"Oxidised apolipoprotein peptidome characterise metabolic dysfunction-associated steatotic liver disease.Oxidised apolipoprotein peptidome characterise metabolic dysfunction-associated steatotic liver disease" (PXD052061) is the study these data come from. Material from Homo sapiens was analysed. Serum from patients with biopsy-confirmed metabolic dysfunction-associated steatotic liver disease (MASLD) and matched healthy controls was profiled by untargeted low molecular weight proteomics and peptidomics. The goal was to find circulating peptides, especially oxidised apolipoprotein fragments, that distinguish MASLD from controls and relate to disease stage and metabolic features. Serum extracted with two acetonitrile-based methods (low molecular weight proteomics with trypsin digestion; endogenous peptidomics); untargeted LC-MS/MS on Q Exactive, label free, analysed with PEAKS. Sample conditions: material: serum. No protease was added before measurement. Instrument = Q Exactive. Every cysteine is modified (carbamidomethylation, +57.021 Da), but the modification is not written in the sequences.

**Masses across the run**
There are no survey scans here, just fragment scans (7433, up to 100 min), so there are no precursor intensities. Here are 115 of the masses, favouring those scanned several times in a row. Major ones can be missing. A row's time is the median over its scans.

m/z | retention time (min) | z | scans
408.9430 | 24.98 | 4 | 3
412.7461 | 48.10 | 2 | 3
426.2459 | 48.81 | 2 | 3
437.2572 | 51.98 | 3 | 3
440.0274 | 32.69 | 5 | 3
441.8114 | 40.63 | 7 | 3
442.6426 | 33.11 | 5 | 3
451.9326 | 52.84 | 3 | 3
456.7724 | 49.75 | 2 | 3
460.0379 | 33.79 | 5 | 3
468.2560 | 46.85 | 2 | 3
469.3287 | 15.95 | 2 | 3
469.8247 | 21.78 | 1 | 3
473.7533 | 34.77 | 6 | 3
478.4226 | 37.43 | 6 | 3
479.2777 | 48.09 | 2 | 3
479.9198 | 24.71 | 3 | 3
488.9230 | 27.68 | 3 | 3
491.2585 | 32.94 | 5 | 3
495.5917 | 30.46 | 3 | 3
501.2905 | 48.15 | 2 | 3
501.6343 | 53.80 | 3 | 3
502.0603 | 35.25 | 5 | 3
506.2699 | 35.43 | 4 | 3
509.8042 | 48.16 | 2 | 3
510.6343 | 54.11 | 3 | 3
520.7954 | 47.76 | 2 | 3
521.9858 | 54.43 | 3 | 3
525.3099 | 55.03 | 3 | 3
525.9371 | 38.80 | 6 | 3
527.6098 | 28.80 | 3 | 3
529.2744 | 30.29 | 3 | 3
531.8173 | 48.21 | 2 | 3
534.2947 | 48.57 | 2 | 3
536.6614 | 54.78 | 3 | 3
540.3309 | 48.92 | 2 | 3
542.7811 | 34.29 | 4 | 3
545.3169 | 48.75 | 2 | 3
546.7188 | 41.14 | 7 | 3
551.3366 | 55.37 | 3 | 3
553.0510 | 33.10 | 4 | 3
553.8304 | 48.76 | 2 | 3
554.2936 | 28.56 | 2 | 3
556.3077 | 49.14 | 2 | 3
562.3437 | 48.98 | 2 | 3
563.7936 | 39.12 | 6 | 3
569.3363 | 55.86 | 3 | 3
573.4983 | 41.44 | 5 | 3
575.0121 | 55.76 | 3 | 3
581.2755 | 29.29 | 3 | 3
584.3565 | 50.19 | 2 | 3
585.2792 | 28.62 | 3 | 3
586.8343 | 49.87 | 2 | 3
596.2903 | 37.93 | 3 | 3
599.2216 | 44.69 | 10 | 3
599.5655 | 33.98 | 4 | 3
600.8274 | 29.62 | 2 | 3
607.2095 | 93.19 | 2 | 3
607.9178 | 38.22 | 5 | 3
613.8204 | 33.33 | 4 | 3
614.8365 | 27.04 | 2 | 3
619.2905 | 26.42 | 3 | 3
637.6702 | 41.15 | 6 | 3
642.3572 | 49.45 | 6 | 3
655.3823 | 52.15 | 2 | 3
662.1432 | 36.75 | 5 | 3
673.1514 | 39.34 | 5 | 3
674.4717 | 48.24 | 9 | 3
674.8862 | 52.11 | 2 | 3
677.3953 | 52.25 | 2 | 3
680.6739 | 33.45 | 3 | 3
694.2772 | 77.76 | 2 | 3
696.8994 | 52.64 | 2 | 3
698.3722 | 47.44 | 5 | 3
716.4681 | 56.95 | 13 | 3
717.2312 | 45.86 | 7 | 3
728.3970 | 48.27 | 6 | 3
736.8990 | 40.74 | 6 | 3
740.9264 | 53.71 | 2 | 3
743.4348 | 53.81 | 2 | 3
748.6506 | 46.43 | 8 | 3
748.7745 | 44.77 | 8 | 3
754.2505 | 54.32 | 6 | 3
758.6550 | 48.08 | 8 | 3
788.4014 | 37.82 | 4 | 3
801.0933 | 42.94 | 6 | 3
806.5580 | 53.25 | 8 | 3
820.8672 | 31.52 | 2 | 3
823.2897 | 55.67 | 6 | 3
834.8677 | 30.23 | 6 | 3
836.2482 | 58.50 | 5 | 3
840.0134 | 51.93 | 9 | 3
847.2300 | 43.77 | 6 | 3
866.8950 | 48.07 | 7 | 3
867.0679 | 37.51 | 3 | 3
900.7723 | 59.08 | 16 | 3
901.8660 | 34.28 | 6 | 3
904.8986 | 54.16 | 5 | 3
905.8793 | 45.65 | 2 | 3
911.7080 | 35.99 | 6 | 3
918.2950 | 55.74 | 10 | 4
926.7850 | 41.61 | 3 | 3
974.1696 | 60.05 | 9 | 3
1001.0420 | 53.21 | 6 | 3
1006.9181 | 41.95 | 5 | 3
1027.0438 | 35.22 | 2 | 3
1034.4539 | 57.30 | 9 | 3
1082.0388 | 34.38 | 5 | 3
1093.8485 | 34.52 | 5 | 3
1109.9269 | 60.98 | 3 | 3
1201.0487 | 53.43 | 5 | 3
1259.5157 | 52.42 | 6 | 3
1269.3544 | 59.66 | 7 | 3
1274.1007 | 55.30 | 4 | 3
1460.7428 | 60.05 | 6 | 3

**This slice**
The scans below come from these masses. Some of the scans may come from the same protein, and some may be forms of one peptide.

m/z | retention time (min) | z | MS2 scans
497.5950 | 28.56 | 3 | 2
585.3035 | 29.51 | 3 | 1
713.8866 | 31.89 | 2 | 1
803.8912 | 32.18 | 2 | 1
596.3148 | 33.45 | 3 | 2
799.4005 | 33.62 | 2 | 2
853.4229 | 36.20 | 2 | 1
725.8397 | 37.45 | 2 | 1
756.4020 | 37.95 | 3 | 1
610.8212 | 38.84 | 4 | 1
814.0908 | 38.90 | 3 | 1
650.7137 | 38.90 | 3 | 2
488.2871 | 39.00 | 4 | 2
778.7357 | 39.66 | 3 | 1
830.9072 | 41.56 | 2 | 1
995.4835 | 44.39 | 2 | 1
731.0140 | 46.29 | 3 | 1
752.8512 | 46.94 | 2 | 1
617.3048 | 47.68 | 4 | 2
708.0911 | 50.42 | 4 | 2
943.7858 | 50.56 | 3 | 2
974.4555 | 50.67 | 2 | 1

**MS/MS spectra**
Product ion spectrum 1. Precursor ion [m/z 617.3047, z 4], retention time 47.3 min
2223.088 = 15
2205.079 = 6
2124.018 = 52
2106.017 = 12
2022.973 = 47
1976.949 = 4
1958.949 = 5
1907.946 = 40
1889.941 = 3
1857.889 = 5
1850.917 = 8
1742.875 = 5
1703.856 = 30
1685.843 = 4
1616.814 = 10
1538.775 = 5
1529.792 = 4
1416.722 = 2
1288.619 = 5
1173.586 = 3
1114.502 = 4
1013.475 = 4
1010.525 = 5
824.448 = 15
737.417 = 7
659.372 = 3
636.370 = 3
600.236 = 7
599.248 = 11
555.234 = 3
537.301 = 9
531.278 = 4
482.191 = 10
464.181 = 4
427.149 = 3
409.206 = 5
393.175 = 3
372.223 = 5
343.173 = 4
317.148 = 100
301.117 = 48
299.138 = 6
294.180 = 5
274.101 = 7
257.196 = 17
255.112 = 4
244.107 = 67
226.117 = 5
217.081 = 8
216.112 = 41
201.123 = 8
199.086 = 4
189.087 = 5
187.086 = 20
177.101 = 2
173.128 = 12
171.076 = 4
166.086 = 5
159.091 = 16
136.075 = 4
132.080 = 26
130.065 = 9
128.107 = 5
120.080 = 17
Matched peaks: 166.09: y1 | 294.18: y2 | 409.21: y3 | 537.30: y4 | 636.37: y5 | 737.42: y6 | 824.45: y7 | 1010.53: y8 | 1173.59: y9 | 1288.62: y10 | 1416.72: y11 | 1529.79: y12 | 1616.81: y13 | 1703.86: y14 | 1850.92: y15 | 1907.95: y16 | 2022.97: y17 | 2124.02: y18 | 2223.09: y19 | 244.11: b2 | 343.17: b3 | 1685.84: y14-18 | 1889.94: y16-18 | 2106.02: y18-18 | 2205.08: y19-18 | 216.11: a2 | 171.08: ST-18 internal | 173.13: VT-28 internal | 189.09: ST internal | 201.12: VT internal | 217.08: TD internal | 274.10: TDG internal | 372.22: KDK internal | 120.08: imm. F | 136.08: imm. Y | 159.09: imm. W
Best candidate: GWVTDGFSSLKDYWSTVKDKF (almost certain, 99%)

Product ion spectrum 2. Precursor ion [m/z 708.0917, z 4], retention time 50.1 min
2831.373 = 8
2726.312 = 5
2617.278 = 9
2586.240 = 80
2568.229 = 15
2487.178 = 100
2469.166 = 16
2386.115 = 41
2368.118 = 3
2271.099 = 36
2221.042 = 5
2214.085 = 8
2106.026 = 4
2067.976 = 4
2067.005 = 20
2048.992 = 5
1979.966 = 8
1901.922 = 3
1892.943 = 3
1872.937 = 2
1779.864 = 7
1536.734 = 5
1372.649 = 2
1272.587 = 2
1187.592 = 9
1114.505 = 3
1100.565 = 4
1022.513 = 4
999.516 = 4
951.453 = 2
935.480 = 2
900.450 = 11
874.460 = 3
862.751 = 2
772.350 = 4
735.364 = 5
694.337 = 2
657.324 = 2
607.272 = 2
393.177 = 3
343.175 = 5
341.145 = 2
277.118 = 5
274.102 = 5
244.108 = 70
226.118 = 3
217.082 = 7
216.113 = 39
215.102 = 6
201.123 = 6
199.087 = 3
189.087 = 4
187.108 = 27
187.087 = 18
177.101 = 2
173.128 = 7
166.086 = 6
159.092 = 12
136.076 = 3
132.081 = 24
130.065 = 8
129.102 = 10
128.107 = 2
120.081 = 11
Relative to scan 1, this peptide measures about 363.15 Da heavier. Shared peaks include that scan's b2, b3 and y1. Moved by the same mass: that scan's y2 to 657.32 (y5 here), y3 to 772.35 (y6 here), y4 to 900.45 (y7 here), y5 to 999.52 (y8 here), y6 to 1100.57 (y9 here).
Matched peaks: 166.09: y1 | 657.32: y5 | 772.35: y6 | 900.45: y7 | 999.52: y8 | 1100.57: y9 | 1187.59: y10 | 1536.73: y12 | 1779.86: y14 | 1892.94: y15 | 1979.97: y16 | 2067.01: y17 | 2214.09: y18 | 2271.10: y19 | 2386.12: y20 | 2487.18: y21 | 2586.24: y22 | 862.75: y22^3+ | 244.11: b2 | 343.18: b3 | 277.12: y2-18 | 2048.99: y17-18 | 2368.12: y20-18 | 2469.17: y21-18 | 2568.23: y22-18 | 216.11: a2 | 173.13: VT-28 internal | 189.09: ST internal | 201.12: VT internal | 217.08: TD internal | 274.10: TDG internal | 120.08: imm. F | 136.08: imm. Y | 159.09: imm. W
Best candidate: GWVTDGFSSLKDYWSTVKDKFSEF (almost certain, 99%)

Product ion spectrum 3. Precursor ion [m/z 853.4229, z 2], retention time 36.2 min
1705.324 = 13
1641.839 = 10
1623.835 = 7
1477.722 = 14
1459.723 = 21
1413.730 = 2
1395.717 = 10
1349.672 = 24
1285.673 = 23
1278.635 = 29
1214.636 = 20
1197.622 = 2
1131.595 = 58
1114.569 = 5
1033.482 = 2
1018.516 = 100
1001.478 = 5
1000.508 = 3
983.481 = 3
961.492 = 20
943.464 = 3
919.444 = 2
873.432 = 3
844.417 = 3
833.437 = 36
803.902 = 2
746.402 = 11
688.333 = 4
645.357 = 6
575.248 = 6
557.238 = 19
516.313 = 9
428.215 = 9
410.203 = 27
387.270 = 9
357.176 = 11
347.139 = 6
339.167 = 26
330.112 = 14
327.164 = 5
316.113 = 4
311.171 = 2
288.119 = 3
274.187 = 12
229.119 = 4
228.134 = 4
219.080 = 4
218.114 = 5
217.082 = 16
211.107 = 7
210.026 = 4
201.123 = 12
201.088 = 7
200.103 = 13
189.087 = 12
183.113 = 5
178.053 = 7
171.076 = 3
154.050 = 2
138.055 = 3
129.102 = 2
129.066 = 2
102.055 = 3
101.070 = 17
Matched peaks: 274.19: y2 | 387.27: y3 | 516.31: y4 | 645.36: y5 | 746.40: y6 | 833.44: y7 | 961.49: y8 | 1018.52: y9 | 1131.60: y10 | 1278.64: y11 | 1349.67: y12 | 1477.72: y13 | 229.12: b2 | 357.18: b3 | 428.22: b4 | 575.25: b5 | 688.33: b6 | 1000.51: y9-18 | 1114.57: y10-17 | 1214.64: y11-64 | 1285.67: y12-64 | 1413.73: y13-64 | 1459.72: y13-18 | 211.11: b2-18 | 339.17: b3-18 | 410.20: b4-18 | 557.24: b5-18 | 102.06: a1 | 201.12: a2 | 844.42: precursor-18^2+ | 171.08: ST-18 internal | 189.09: ST internal | 200.10: QA internal | 219.08: AM(ox) internal | 228.13: VQ internal | 347.14: QAM(ox) internal | 101.07: imm. Q
Best candidate: EVQAM(ox)LGQSTEELRV (almost certain, 99%)

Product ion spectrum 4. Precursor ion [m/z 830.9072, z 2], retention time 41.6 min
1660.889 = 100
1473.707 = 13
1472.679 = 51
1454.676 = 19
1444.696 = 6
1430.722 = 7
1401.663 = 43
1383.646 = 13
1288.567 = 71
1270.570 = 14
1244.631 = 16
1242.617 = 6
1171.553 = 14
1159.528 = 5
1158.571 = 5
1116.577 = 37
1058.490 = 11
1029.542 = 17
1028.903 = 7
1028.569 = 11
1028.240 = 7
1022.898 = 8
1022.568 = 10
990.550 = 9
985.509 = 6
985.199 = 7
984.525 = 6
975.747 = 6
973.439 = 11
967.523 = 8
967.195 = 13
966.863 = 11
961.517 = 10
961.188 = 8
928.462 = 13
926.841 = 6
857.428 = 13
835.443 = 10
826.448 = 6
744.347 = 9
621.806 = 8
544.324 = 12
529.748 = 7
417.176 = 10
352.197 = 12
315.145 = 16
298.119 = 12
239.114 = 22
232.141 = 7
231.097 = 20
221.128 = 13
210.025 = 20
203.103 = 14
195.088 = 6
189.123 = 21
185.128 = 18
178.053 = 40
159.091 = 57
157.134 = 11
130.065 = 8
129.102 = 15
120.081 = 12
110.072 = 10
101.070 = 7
Matched peaks: 189.12: y2 | 1029.54: y9 | 1116.58: y10 | 1244.63: y11 | 1430.72: y12 | 231.10: b2 | 417.18: b3 | 973.44: b8 | 1159.53: b9 | 1288.57: b10 | 1401.66: b11 | 1472.68: b12 | 826.45: y7-18 | 1270.57: b10-18 | 1383.65: b11-18 | 1454.68: b12-18 | 203.10: a2 | 1444.70: a12 | 157.13: LA-28 internal | 185.13: LA internal | 315.15: WQ internal | 101.07: imm. Q | 159.09: imm. W
Best candidate: TEWQSGQRWELALG (almost certain, 99%)

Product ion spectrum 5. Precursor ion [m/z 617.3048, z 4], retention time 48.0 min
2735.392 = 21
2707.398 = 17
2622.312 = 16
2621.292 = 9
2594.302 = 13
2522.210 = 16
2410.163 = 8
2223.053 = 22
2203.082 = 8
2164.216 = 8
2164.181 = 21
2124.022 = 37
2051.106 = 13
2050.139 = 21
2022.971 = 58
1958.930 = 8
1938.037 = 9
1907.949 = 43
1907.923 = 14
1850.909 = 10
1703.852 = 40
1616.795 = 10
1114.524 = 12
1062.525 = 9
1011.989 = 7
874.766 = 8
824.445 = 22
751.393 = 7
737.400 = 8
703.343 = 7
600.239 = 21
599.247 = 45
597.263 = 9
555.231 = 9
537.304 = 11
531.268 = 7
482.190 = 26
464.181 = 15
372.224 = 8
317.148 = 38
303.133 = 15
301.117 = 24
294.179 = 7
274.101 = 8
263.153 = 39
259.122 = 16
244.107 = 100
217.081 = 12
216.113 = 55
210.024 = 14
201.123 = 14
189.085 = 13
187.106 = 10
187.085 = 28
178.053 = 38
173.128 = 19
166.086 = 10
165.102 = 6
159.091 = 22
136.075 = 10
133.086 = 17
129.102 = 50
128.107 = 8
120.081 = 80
Same precursor as scan 1. Shared peaks include that scan's y4, y7, y14, y15, y16, y17, y18 and y19.
Matched peaks: 166.09: y1 | 294.18: y2 | 537.30: y4 | 824.45: y7 | 1703.85: y14 | 1850.91: y15 | 1907.95: y16 | 2022.97: y17 | 1011.99: y17^2+ | 2124.02: y18 | 1062.53: y18^2+ | 2223.05: y19 | 244.11: b2 | 216.11: a2 | 173.13: VT-28 internal | 189.09: ST internal | 201.12: VT internal | 217.08: TD internal | 274.10: TDG internal | 372.22: KDK internal | 120.08: imm. F | 136.08: imm. Y | 159.09: imm. W
Best candidate: GWVTDGFSSLKDYWSTVKDKF (almost certain, 99%)

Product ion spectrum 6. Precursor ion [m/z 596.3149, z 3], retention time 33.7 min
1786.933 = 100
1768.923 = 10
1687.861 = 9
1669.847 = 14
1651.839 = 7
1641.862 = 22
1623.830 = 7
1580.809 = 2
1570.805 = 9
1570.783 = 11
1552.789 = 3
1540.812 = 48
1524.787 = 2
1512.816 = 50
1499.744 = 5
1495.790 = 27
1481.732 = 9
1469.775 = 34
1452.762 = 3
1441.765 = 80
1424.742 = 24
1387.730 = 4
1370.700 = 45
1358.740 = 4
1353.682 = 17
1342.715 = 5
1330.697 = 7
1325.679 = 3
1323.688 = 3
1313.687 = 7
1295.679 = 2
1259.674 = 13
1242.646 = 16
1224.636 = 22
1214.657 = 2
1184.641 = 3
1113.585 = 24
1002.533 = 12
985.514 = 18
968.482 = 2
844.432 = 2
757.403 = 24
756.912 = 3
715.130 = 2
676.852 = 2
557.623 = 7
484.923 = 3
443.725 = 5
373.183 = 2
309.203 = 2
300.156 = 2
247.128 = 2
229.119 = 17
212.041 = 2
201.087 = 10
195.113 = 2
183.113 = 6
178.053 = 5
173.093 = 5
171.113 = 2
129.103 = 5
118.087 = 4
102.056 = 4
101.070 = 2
Matched peaks: 118.09: y1 | 247.13: y2 | 373.18: b3 | 757.40: b6 | 443.73: b7^2+ | 985.51: b8 | 1113.59: b9 | 1242.65: b10 | 1370.70: b11 | 1469.78: b12 | 1540.81: b13 | 1669.85: b14 | 229.12: y2-18 | 300.16: y3-18 | 968.48: b8-17 | 1224.64: b10-18 | 1353.68: b11-17 | 676.85: b11-18^2+ | 1452.76: b12-17 | 1651.84: b14-18 | 1214.66: a10 | 1342.72: a11 | 1512.82: a13 | 1641.86: a14 | 1786.93: precursor | 101.07: imm. Q | 102.06: imm. E
Best candidate: TRDRLDEVKEQVAEV (almost certain, 99%)

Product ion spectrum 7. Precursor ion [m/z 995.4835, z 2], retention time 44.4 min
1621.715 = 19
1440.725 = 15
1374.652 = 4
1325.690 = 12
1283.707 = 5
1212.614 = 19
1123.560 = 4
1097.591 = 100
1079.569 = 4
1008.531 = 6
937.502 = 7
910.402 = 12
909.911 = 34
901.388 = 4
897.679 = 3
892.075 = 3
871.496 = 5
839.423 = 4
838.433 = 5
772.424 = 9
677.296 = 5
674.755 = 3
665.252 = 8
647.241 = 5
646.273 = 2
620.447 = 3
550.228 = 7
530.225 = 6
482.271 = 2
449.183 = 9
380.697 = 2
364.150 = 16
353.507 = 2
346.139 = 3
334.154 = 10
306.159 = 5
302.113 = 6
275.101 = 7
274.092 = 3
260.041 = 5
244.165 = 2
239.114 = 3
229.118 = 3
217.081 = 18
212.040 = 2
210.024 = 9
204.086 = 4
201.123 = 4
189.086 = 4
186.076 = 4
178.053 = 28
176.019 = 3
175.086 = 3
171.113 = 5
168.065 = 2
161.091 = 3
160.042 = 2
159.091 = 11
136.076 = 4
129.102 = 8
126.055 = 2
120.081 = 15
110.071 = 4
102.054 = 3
Matched peaks: 161.09: y2 | 772.42: y8 | 871.50: y9 | 1097.59: y11 | 1212.61: y12 | 1325.69: y13 | 1440.73: y14 | 217.08: b2 | 364.15: b3 | 550.23: b4 | 665.25: b5 | 1079.57: y11-18 | 346.14: b3-18 | 647.24: b5-18 | 189.09: a2 | 171.11: AV internal | 201.12: DL-28 internal | 229.12: DL internal | 302.11: WD internal | 306.16: FW-28 internal | 334.15: FW internal | 449.18: FWD internal | 482.27: PEVR internal | 530.23: WDLD internal | 102.05: imm. E | 120.08: imm. F | 159.09: imm. W
Best candidate: SEFWDLDPEVRPTSAVAA (almost certain, 99%)

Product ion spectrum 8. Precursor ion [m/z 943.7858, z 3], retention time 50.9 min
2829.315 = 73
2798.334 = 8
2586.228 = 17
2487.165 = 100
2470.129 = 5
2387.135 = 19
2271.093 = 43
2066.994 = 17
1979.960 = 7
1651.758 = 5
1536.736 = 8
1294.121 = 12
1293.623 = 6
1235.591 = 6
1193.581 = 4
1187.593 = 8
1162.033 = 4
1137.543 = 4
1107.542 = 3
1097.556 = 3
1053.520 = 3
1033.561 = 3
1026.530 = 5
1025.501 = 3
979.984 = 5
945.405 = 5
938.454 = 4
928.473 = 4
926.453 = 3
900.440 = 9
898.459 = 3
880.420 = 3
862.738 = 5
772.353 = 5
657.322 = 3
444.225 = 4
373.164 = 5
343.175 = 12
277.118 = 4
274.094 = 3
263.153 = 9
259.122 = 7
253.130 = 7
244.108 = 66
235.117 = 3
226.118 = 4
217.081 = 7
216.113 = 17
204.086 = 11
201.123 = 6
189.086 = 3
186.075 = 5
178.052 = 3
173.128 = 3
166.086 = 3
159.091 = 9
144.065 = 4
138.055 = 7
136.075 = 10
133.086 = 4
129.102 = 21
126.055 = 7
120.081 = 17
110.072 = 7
The same neutral mass as scan 2, at another charge. The peaks in common include scan 2's y7, y10, y12, y16, y17, y19, y21 and y22.
Matched peaks: 166.09: y1 | 657.32: y5 | 772.35: y6 | 900.44: y7 | 1187.59: y10 | 1536.74: y12 | 1651.76: y13 | 1979.96: y16 | 2066.99: y17 | 1107.54: y18^2+ | 2271.09: y19 | 1193.58: y20^2+ | 2487.17: y21 | 2586.23: y22 | 244.11: b2 | 343.18: b3 | 444.23: b4 | 1293.62: b12 | 277.12: y2-18 | 938.45: y15-17^2+ | 1025.50: y17-17^2+ | 2470.13: y21-17 | 1235.59: y21-17^2+ | 216.11: a2 | 173.13: VT-28 internal | 189.09: ST internal | 201.12: VT internal | 217.08: TD internal | 120.08: imm. F | 136.08: imm. Y | 159.09: imm. W
Best candidate: GWVTDGFSSLKDYWSTVKDKFSEF (almost certain, 99%)

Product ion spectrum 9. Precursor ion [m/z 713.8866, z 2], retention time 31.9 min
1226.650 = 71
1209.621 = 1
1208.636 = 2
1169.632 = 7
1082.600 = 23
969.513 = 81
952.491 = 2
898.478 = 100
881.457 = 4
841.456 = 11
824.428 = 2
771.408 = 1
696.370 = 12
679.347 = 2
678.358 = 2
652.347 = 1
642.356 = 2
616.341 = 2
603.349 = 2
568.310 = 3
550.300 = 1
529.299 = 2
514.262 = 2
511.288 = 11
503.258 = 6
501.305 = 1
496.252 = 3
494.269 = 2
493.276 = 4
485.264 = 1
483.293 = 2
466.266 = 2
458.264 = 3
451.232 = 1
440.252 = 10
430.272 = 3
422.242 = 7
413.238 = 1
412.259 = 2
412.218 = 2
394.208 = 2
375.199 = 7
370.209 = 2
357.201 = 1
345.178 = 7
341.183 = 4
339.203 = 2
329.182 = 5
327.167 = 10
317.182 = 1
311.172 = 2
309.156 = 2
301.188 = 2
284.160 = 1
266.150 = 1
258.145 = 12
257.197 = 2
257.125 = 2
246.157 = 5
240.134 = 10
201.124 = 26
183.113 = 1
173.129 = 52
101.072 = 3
Matched peaks: 246.16: y2 | 375.20: y3 | 503.26: y4 | 616.34: y5 | 841.46: y7 | 898.48: y8 | 969.51: y9 | 485.26: y9^2+ | 1082.60: y10 | 1169.63: y11 | 1226.65: y12 | 201.12: b2 | 258.15: b3 | 345.18: b4 | 458.26: b5 | 529.30: b6 | 824.43: y7-17 | 881.46: y8-17 | 952.49: y9-17 | 1208.64: y12-18 | 1209.62: y12-17 | 183.11: b2-18 | 240.13: b3-18 | 327.17: b4-18 | 440.25: b5-18 | 511.29: b6-18 | 568.31: b7-18 | 696.37: b8-18 | 173.13: a2 | 317.18: a4 | 501.31: a6 | 257.13: AGQ internal | 329.18: GSLA internal | 339.20: QPL internal | 370.21: LAGQ internal | 101.07: imm. Q
Best candidate: TVGSLAGQPLQERA (almost certain, 99%)

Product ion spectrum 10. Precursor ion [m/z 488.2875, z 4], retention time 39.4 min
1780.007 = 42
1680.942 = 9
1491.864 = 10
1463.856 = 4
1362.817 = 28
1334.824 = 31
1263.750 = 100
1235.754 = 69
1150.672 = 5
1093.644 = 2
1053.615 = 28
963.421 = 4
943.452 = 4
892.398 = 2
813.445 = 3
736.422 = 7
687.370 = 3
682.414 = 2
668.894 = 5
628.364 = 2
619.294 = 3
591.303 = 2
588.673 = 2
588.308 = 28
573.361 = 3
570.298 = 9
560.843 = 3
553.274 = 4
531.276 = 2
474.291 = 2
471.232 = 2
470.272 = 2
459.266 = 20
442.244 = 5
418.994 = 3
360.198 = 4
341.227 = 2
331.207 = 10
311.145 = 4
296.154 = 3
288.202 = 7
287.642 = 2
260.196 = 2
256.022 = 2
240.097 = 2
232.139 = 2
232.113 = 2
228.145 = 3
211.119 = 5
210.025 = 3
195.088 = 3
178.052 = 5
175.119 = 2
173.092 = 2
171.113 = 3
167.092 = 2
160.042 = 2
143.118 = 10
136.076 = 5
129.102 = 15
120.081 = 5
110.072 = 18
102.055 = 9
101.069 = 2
Matched peaks: 331.21: y3 | 459.27: y4 | 588.31: y5 | 687.37: y6 | 1780.01: y16 | 171.11: b2 | 1053.62: b10 | 1150.67: b11 | 1263.75: b12 | 1362.82: b13 | 1491.86: b14 | 442.24: y4-17 | 570.30: y5-18 | 143.12: a2 | 1235.75: a12 | 1334.82: a13 | 1463.86: a14 | 341.23: AIR internal | 470.27: AIRE internal | 471.23: EQGR internal | 101.07: imm. Q | 102.06: imm. E
Best candidate: GLSAIRERLGPLVEQGRV (highly likely, 90%)

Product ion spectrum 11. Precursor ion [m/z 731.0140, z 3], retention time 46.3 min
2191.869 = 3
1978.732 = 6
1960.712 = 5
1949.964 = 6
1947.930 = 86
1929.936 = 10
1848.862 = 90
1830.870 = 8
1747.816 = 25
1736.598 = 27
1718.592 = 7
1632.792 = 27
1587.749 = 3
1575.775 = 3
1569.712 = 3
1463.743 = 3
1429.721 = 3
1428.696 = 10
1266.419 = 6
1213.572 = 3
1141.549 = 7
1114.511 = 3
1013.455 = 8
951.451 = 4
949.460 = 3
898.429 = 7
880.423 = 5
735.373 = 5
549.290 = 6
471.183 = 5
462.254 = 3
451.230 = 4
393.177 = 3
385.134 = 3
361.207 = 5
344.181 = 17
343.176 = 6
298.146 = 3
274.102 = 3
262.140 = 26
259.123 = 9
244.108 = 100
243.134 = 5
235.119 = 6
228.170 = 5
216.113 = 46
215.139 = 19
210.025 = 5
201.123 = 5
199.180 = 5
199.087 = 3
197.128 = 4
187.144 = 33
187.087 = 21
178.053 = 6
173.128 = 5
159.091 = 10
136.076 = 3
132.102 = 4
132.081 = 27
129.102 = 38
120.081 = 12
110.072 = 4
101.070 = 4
Against scan 1, the neutral mass is about 275.17 Da lighter. The peaks in common include that scan's b2 and b3. Shifted by that mass: scan 1's y4 to 262.14 (y2 here), y5 to 361.21 (y3 here), y6 to 462.25 (y4 here), y7 to 549.29 (y5 here), y8 to 735.37 (y6 here).
Matched peaks: 262.14: y2 | 361.21: y3 | 462.25: y4 | 549.29: y5 | 735.37: y6 | 898.43: y7 | 1013.46: y8 | 1141.55: y9 | 1428.70: y12 | 1575.78: y13 | 1632.79: y14 | 1747.82: y15 | 1848.86: y16 | 1947.93: y17 | 244.11: b2 | 343.18: b3 | 344.18: y3-17 | 880.42: y7-18 | 216.11: a2 | 173.13: VT-28 internal | 201.12: VT internal | 228.17: VK internal | 274.10: TDG internal | 120.08: imm. F | 136.08: imm. Y | 159.09: imm. W
Best candidate: GWVTDGFSSLKDYWSTVKD (almost certain, 99%)

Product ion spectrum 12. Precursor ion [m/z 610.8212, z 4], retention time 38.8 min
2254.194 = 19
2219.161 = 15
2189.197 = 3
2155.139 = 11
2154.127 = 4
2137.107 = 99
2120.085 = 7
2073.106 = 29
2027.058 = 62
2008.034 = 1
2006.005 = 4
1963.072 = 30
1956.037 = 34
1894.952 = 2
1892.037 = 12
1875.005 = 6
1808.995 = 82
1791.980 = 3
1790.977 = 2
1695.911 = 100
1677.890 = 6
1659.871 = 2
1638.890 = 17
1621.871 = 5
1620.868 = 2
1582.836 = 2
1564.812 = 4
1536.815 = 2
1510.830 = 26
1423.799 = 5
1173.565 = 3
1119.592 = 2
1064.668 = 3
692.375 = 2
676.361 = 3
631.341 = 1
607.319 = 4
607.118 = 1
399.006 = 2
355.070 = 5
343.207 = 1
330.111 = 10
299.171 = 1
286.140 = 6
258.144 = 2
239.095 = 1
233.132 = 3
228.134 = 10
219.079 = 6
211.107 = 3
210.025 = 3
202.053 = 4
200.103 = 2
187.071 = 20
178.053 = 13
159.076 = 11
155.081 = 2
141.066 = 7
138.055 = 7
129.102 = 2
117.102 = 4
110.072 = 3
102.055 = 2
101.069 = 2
Matched peaks: 1064.67: y9 | 1423.80: y12 | 1510.83: y13 | 1638.89: y14 | 1695.91: y15 | 1809.00: y16 | 1956.04: y17 | 2027.06: y18 | 676.36: y18^3+ | 2155.14: y19 | 2254.19: y20 | 187.07: b2 | 286.14: b3 | 1620.87: y14-18 | 1621.87: y14-17 | 1677.89: y15-18 | 1790.98: y16-18 | 1791.98: y16-17 | 1892.04: y17-64 | 1963.07: y18-64 | 2137.11: y19-18 | 159.08: a2 | 258.14: a3 | 200.10: QA internal | 219.08: AM(ox) internal | 228.13: VQ internal | 299.17: VQA internal | 102.06: imm. E | 110.07: imm. H
Best candidate: GEVQAM(ox)LGQSTEELRVRLASHL (highly likely, 90%)

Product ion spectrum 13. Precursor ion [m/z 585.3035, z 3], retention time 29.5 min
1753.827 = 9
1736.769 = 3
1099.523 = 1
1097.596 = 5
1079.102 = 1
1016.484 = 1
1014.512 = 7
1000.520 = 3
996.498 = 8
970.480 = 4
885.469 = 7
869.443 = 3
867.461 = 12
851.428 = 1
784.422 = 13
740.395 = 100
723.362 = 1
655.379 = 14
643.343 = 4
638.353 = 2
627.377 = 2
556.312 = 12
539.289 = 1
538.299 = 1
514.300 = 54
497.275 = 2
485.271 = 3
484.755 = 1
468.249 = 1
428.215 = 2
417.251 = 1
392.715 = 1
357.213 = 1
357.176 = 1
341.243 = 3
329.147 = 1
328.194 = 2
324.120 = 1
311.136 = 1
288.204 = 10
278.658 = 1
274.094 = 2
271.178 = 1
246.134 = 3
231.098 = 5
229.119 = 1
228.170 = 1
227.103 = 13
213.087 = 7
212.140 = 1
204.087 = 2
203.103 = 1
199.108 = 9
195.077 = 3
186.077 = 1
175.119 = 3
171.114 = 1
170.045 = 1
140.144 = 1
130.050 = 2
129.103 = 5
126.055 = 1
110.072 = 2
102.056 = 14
Matched peaks: 175.12: y1 | 288.20: y2 | 417.25: y3 | 514.30: y4 | 643.34: y5 | 740.40: y6 | 869.44: y7 | 970.48: y8 | 1099.52: y9 | 228.17: b2 | 357.21: b3 | 485.27: b4 | 556.31: b5 | 278.66: b5^2+ | 655.38: b6 | 328.19: b6^2+ | 784.42: b7 | 392.72: b7^2+ | 885.47: b8 | 1014.51: b9 | 271.18: y2-17 | 497.28: y4-17 | 723.36: y6-17 | 851.43: y7-18 | 468.25: b4-17 | 538.30: b5-18 | 539.29: b5-17 | 638.35: b6-17 | 867.46: b8-18 | 996.50: b9-18 | 171.11: AV internal | 199.11: EP-28 internal | 203.10: ET-28 internal | 213.09: ET-18 internal | 227.10: EP internal | 229.12: VE internal | 231.10: ET internal | 311.14: EQA-18 internal | 329.15: EQA internal | 357.18: VEQ internal | 428.22: VEQA internal | 102.06: imm. E
Best candidate: KVEQAVETEPEPELR (almost certain, 99%)

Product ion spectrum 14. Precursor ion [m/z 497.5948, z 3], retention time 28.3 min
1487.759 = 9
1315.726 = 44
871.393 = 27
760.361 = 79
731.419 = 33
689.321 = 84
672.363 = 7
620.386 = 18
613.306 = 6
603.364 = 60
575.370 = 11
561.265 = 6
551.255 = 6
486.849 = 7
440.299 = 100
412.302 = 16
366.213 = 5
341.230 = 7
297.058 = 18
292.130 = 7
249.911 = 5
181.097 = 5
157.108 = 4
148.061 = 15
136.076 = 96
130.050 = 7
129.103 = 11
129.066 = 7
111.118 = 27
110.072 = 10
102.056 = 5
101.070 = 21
Matched peaks: 148.06: y1 | 561.27: y5 | 689.32: y7 | 760.36: y8 | 341.23: b3 | 440.30: b4 | 603.36: b5 | 731.42: b6 | 366.21: b6^2+ | 672.36: b13^2+ | 130.05: y1-18 | 871.39: y9-17 | 412.30: a4 | 575.37: a5 | 129.07: AG internal | 292.13: YQ internal | 101.07: imm. Q | 102.06: imm. E | 136.08: imm. Y
Best candidate: RLAVYQAGAREGAE (almost certain, 99%)

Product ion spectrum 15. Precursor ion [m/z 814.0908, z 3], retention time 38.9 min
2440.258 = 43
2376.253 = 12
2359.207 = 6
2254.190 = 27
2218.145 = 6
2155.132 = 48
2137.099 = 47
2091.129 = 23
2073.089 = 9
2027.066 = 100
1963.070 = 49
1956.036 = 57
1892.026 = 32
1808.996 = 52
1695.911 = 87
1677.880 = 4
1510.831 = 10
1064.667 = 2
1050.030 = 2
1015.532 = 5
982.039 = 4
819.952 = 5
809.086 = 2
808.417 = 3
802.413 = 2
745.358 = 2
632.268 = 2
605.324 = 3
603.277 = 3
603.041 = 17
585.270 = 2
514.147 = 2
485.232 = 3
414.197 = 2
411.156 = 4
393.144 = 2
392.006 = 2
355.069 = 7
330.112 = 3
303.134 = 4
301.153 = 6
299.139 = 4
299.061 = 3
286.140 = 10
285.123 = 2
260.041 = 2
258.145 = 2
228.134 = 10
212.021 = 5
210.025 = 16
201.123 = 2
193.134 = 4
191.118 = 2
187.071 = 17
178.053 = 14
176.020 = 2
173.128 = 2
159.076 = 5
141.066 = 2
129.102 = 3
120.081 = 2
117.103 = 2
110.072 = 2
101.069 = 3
The same neutral mass as scan 12, in a different charge state and at about the same time. The peaks in common include scan 12's y9, y13, y15, y16, y17, y18, y19 and y20.
Matched peaks: 1064.67: y9 | 1510.83: y13 | 819.95: y14^2+ | 1695.91: y15 | 1809.00: y16 | 1956.04: y17 | 2027.07: y18 | 2155.13: y19 | 2254.19: y20 | 187.07: b2 | 286.14: b3 | 414.20: b4 | 485.23: b5 | 632.27: b6 | 745.36: b7 | 1892.03: y17-64 | 1963.07: y18-64 | 2091.13: y19-64 | 2137.10: y19-18 | 159.08: a2 | 258.15: a3 | 808.42: precursor-17^3+ | 2440.26: precursor | 228.13: VQ internal | 101.07: imm. Q | 110.07: imm. H
Best candidate: GEVQAM(ox)LGQSTEELRVRLASHL (highly likely, 90%)

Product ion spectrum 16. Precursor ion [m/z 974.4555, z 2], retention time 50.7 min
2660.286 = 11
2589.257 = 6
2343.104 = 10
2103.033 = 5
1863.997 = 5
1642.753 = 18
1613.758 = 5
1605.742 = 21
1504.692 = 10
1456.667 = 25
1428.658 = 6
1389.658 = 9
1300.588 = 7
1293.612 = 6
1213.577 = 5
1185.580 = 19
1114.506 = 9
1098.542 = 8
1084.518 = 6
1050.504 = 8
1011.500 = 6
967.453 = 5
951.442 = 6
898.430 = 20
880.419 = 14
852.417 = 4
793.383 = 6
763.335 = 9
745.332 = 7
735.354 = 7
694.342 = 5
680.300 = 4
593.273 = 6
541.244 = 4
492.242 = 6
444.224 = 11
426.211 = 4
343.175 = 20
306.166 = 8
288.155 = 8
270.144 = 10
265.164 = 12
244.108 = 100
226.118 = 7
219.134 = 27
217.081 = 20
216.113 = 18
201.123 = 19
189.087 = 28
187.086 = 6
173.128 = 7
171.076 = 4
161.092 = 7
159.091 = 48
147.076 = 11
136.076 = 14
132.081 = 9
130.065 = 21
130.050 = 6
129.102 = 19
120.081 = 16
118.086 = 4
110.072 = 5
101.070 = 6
Relative to scan 11, this peptide measures about 243.12 Da lighter. Shared peaks include that scan's b2 and b3. Shifted by that mass: scan 11's y3 to 118.09 (y1 here), y4 to 219.13 (y2 here), y5 to 306.17 (y3 here), y6 to 492.24 (y4 here), y9 to 898.43 (y7 here).
Matched peaks: 118.09: y1 | 219.13: y2 | 306.17: y3 | 492.24: y4 | 898.43: y7 | 1098.54: y9 | 1185.58: y10 | 1389.66: y12 | 1504.69: y13 | 1605.74: y14 | 244.11: b2 | 343.18: b3 | 444.22: b4 | 763.34: b7 | 1293.61: b12 | 1456.67: b13 | 1642.75: b14 | 201.12: y2-18 | 288.16: y3-18 | 880.42: y7-18 | 426.21: b4-18 | 541.24: b5-18 | 745.33: b7-18 | 216.11: a2 | 161.09: ST-28 internal | 171.08: ST-18 internal | 189.09: ST internal | 217.08: TD internal | 593.27: KDYW internal | 120.08: imm. F | 136.08: imm. Y | 159.09: imm. W
Best candidate: GWVTDGFSSLKDYWSTV (almost certain, 99%)

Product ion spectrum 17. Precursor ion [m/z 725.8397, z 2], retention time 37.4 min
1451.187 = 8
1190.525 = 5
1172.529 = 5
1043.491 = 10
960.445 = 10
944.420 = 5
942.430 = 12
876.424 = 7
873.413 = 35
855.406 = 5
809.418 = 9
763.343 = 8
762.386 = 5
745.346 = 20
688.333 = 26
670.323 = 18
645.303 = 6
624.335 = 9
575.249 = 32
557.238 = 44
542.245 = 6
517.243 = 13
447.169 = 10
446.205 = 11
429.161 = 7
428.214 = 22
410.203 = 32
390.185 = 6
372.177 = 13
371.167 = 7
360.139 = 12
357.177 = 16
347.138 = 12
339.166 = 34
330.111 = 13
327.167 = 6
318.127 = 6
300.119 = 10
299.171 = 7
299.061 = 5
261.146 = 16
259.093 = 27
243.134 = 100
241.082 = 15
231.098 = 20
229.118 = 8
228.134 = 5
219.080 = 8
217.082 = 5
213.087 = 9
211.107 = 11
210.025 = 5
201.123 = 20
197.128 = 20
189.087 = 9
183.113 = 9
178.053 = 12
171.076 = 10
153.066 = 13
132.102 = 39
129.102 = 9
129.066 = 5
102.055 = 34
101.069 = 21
Relative to scan 3, the neutral mass is about 255.17 Da lighter. The peaks in common include scan 3's b2, b3, b4, b5 and b6. Shifted by that mass: scan 3's y3 to 132.10 (y1 here), y4 to 261.15 (y2 here), y5 to 390.19 (y3 here), y9 to 763.34 (y7 here), y10 to 876.42 (y8 here).
Matched peaks: 132.10: y1 | 261.15: y2 | 390.19: y3 | 763.34: y7 | 876.42: y8 | 229.12: b2 | 357.18: b3 | 428.21: b4 | 575.25: b5 | 688.33: b6 | 873.41: b8 | 960.45: b9 | 1190.53: b11 | 243.13: y2-18 | 372.18: y3-18 | 211.11: b2-18 | 339.17: b3-18 | 410.20: b4-18 | 557.24: b5-18 | 624.34: b6-64 | 670.32: b6-18 | 809.42: b8-64 | 855.41: b8-18 | 942.43: b9-18 | 1043.49: b10-18 | 1172.53: b11-18 | 102.06: a1 | 201.12: a2 | 171.08: ST-18 internal | 189.09: ST internal | 213.09: TE-18 internal | 219.08: AM(ox) internal | 228.13: VQ internal | 231.10: TE internal | 241.08: EE-18 internal | 259.09: EE internal | 299.17: VQA internal | 300.12: STE-18 internal | 318.13: STE internal | 347.14: QAM(ox) internal | 360.14: TEE internal | 446.21: VQAM(ox) internal | 447.17: STEE internal
Best candidate: EVQAM(ox)LGQSTEEL (almost certain, 99%)

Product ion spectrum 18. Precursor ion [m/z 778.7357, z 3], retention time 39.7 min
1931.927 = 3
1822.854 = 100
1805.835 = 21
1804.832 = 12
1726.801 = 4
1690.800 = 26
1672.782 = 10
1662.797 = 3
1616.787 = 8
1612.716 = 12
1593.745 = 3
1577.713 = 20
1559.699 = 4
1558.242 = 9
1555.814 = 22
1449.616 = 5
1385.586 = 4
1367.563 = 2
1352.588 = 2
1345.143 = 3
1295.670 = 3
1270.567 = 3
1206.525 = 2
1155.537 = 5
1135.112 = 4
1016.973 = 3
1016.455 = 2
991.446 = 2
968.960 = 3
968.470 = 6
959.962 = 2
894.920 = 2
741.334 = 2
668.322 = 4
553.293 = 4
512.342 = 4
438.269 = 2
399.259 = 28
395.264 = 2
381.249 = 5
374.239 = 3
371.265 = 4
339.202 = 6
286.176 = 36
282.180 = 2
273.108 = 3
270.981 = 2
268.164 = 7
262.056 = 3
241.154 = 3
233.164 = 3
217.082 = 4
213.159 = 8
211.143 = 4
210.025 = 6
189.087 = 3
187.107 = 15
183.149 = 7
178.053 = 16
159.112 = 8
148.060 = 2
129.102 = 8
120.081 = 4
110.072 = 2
Matched peaks: 374.24: y3 | 1155.54: y10 | 1270.57: y11 | 1385.59: y12 | 1612.72: y15 | 1822.85: y17 | 968.47: y18^2+ | 187.11: b2 | 286.18: b3 | 399.26: b4 | 512.34: b5 | 1804.83: y17-18 | 1805.84: y17-17 | 959.96: y18-17^2+ | 268.16: b3-18 | 381.25: b4-18 | 159.11: a2 | 371.27: a4 | 183.15: IP-28 internal | 211.14: IP internal | 213.16: VL internal | 339.20: PLGA internal | 438.27: PLGAV internal | 553.29: PLGAVD internal | 110.07: imm. H
Best candidate: SVVLIPLGAVDDGEHSQNEKIN (highly likely, 90%)

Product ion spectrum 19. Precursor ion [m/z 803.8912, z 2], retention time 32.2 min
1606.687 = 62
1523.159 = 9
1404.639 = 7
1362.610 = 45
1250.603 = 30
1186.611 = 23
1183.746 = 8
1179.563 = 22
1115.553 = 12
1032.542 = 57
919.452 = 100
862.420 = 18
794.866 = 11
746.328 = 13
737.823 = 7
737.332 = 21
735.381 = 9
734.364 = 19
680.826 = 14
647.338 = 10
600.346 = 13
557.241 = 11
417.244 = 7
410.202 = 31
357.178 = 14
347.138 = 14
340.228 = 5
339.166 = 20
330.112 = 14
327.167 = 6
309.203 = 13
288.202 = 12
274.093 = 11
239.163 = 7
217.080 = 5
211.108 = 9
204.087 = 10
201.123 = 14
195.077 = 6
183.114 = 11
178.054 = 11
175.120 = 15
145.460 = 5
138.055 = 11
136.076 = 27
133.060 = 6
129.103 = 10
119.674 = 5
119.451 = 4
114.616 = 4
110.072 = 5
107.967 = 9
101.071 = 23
Against scan 3, this peptide measures about 99.06 Da lighter. Recurring here: scan 3's b3. Moved by the same mass: scan 3's y2 to 175.12 (y1 here), y3 to 288.20 (y2 here), y4 to 417.24 (y3 here), y6 to 647.34 (y5 here), y7 to 734.36 (y6 here).
Matched peaks: 175.12: y1 | 288.20: y2 | 417.24: y3 | 647.34: y5 | 734.36: y6 | 862.42: y7 | 919.45: y8 | 1032.54: y9 | 1179.56: y10 | 1250.60: y11 | 357.18: b3 | 1186.61: y11-64 | 680.83: y12-18^2+ | 211.11: b2-18 | 339.17: b3-18 | 410.20: b4-18 | 557.24: b5-18 | 201.12: a2 | 347.14: QAM(ox) internal | 101.07: imm. Q
Best candidate: EVQAM(ox)LGQSTEELR (almost certain, 99%)

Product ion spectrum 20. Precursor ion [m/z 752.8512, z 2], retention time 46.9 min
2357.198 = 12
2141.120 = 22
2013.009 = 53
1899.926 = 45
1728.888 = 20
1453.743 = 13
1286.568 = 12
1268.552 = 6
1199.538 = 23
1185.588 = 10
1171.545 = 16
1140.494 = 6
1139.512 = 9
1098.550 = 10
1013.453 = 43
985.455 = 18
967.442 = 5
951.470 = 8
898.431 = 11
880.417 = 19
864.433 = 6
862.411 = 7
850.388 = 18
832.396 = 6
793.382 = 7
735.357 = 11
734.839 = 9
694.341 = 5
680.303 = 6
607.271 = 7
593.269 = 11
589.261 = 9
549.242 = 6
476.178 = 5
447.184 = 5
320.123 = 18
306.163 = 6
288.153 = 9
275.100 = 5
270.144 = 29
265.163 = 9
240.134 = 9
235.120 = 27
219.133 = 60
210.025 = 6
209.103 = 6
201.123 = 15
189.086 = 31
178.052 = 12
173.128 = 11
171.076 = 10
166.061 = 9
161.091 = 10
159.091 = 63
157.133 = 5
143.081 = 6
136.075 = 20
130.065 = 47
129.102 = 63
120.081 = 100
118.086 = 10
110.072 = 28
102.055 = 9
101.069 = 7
Relative to scan 16, the neutral mass is about 443.21 Da lighter. Recurring here: scan 16's y1, y2, y3, y7, y9 and y10. Moved by the same mass: scan 16's b7 to 320.12 (b3 here), b12 to 850.39 (b8 here), b13 to 1013.45 (b9 here), b14 to 1199.54 (b10 here).
Matched peaks: 118.09: y1 | 219.13: y2 | 306.16: y3 | 898.43: y7 | 1098.55: y9 | 1185.59: y10 | 320.12: b3 | 607.27: b6 | 735.36: b7 | 850.39: b8 | 1013.45: b9 | 1199.54: b10 | 1286.57: b11 | 201.12: y2-18 | 288.15: y3-18 | 880.42: y7-18 | 476.18: b5-18 | 589.26: b6-18 | 832.40: b8-18 | 1268.55: b11-18 | 985.46: a9 | 1171.55: a10 | 161.09: ST-28 internal | 171.08: ST-18 internal | 189.09: ST internal | 593.27: KDYW internal | 120.08: imm. F | 136.08: imm. Y | 159.09: imm. W
Best candidate: DGFSSLKDYWSTV (almost certain, 99%)

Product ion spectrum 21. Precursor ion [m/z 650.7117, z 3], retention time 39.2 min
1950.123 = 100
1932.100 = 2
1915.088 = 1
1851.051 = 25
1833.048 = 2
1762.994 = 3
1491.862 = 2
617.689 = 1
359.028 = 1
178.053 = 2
Matched peaks: 1491.86: b14 | 1833.05: b17 | 1762.99: y16-17 | 1950.12: precursor
Best candidate: GLSAIRERLGPLVEQGRV (about even, 60%)

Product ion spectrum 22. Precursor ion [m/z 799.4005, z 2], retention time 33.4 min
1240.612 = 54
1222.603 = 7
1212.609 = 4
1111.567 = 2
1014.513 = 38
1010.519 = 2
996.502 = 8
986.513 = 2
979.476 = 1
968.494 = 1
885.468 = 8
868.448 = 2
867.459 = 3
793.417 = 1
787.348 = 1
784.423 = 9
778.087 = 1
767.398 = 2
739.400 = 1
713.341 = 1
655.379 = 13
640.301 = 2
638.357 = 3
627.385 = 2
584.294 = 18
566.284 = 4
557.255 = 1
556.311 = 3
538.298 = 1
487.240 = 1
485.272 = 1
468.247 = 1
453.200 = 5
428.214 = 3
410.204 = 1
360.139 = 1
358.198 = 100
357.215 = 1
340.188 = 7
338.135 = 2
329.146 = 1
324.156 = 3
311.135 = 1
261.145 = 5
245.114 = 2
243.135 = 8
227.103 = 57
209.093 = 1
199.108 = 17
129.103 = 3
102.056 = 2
Compared with scan 13, this peptide measures about 156.10 Da lighter. Shared peaks include scan 13's b3, b4, b5, b6, b7, b8 and b9. Shifted by that mass: that scan's y3 to 261.15 (y2 here), y4 to 358.20 (y3 here), y5 to 487.24 (y4 here), y6 to 584.29 (y5 here), y7 to 713.34 (y6 here).
Matched peaks: 261.15: y2 | 358.20: y3 | 487.24: y4 | 584.29: y5 | 713.34: y6 | 357.22: b3 | 485.27: b4 | 556.31: b5 | 655.38: b6 | 784.42: b7 | 885.47: b8 | 1014.51: b9 | 1111.57: b10 | 1240.61: b11 | 243.14: y2-18 | 566.28: y5-18 | 340.19: b3-17 | 468.25: b4-17 | 538.30: b5-18 | 638.36: b6-17 | 767.40: b7-17 | 867.46: b8-18 | 868.45: b8-17 | 996.50: b9-18 | 1222.60: b11-18 | 627.39: a6 | 986.51: a9 | 1212.61: a11 | 199.11: EP-28 internal | 209.09: EP-18 internal | 227.10: EP internal | 311.14: EQA-18 internal | 324.16: PEP internal | 329.15: EQA internal | 360.14: ETE internal | 428.21: VEQA internal | 453.20: EPEP internal | 102.06: imm. E
Best candidate: KVEQAVETEPEPEL (almost certain, 99%)

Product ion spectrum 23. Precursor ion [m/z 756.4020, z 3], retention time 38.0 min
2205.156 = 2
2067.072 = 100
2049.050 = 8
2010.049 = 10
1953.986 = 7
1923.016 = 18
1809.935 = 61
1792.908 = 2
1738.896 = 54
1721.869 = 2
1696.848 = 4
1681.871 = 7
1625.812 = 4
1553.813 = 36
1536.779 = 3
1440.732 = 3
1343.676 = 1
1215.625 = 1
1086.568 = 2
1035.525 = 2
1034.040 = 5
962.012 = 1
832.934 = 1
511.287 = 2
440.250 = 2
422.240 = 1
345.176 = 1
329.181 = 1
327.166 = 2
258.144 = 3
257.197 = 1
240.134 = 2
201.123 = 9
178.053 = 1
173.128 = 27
Against scan 9, this peptide measures about 840.43 Da heavier. Shared peaks include scan 9's b2, b3 and b4. Moved by the same mass: that scan's y2 to 1086.57 (y9 here), y3 to 1215.63 (y10 here), y4 to 1343.68 (y11 here), y7 to 1681.87 (y14 here), y8 to 1738.90 (y15 here).
Matched peaks: 1086.57: y9 | 1215.63: y10 | 1343.68: y11 | 1553.81: y13 | 1681.87: y14 | 1738.90: y15 | 1809.94: y16 | 1923.02: y17 | 962.01: y17^2+ | 2010.05: y18 | 2067.07: y19 | 1034.04: y19^2+ | 201.12: b2 | 258.14: b3 | 345.18: b4 | 1536.78: y13-17 | 832.93: y14-17^2+ | 1721.87: y15-17 | 1792.91: y16-17 | 2049.05: y19-18 | 240.13: b3-18 | 327.17: b4-18 | 440.25: b5-18 | 511.29: b6-18 | 173.13: a2 | 329.18: GSLA internal
Best candidate: TVGSLAGQPLQERAQAWGERL (almost certain, 99%)

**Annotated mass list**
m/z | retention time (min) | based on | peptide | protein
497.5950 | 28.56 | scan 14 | RLAVYQAGAREGAE | APOE
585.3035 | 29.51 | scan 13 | KVEQAVETEPEPELR | APOE
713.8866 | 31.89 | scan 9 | TVGSLAGQPLQERA | APOE
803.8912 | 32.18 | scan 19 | EVQAM(ox)LGQSTEELR | APOE
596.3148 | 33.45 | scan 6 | TRDRLDEVKEQVAEV | APOE
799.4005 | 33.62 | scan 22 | KVEQAVETEPEPEL | APOE
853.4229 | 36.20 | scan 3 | EVQAM(ox)LGQSTEELRV | APOE
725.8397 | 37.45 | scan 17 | EVQAM(ox)LGQSTEEL | APOE
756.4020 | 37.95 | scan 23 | TVGSLAGQPLQERAQAWGERL | APOE
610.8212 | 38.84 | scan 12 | GEVQAM(ox)LGQSTEELRVRLASHL | APOE
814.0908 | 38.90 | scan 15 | GEVQAM(ox)LGQSTEELRVRLASHL | APOE
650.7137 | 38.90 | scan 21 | GLSAIRERLGPLVEQGRV (uncertain) | APOE, if the peptide is right
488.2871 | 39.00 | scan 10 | GLSAIRERLGPLVEQGRV | APOE
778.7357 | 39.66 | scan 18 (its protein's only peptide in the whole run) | SVVLIPLGAVDDGEHSQNEKIN | CNDP1 (rests on one peptide)
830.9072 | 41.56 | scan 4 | TEWQSGQRWELALG | APOE
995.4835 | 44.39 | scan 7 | SEFWDLDPEVRPTSAVAA | APOC3
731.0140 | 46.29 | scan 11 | GWVTDGFSSLKDYWSTVKD | APOC3
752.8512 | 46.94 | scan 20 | DGFSSLKDYWSTV | APOC3
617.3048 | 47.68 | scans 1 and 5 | GWVTDGFSSLKDYWSTVKDKF | APOC3
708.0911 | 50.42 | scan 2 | GWVTDGFSSLKDYWSTVKDKFSEF | APOC3
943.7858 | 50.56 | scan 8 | GWVTDGFSSLKDYWSTVKDKFSEF | APOC3
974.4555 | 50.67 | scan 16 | GWVTDGFSSLKDYWSTV | APOC3

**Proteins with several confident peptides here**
- Scans 1, 2, 5, 7, 8, 11, 16 and 20: 6 peptides of Apolipoprotein C-III (APOC3, P02656). These scans cover residues 61-99 of its 99 residues.
- Scans 3, 4, 6, 9, 10, 12, 13, 14, 15, 17, 19, 22 and 23: 12 peptides of Apolipoprotein E (APOE, P02649). These scans cover residues 19-33, 36-49, 138-159, 176-189, 191-208, 212-232 and 243-257 of its 317 residues. Scan 21 may belong here too.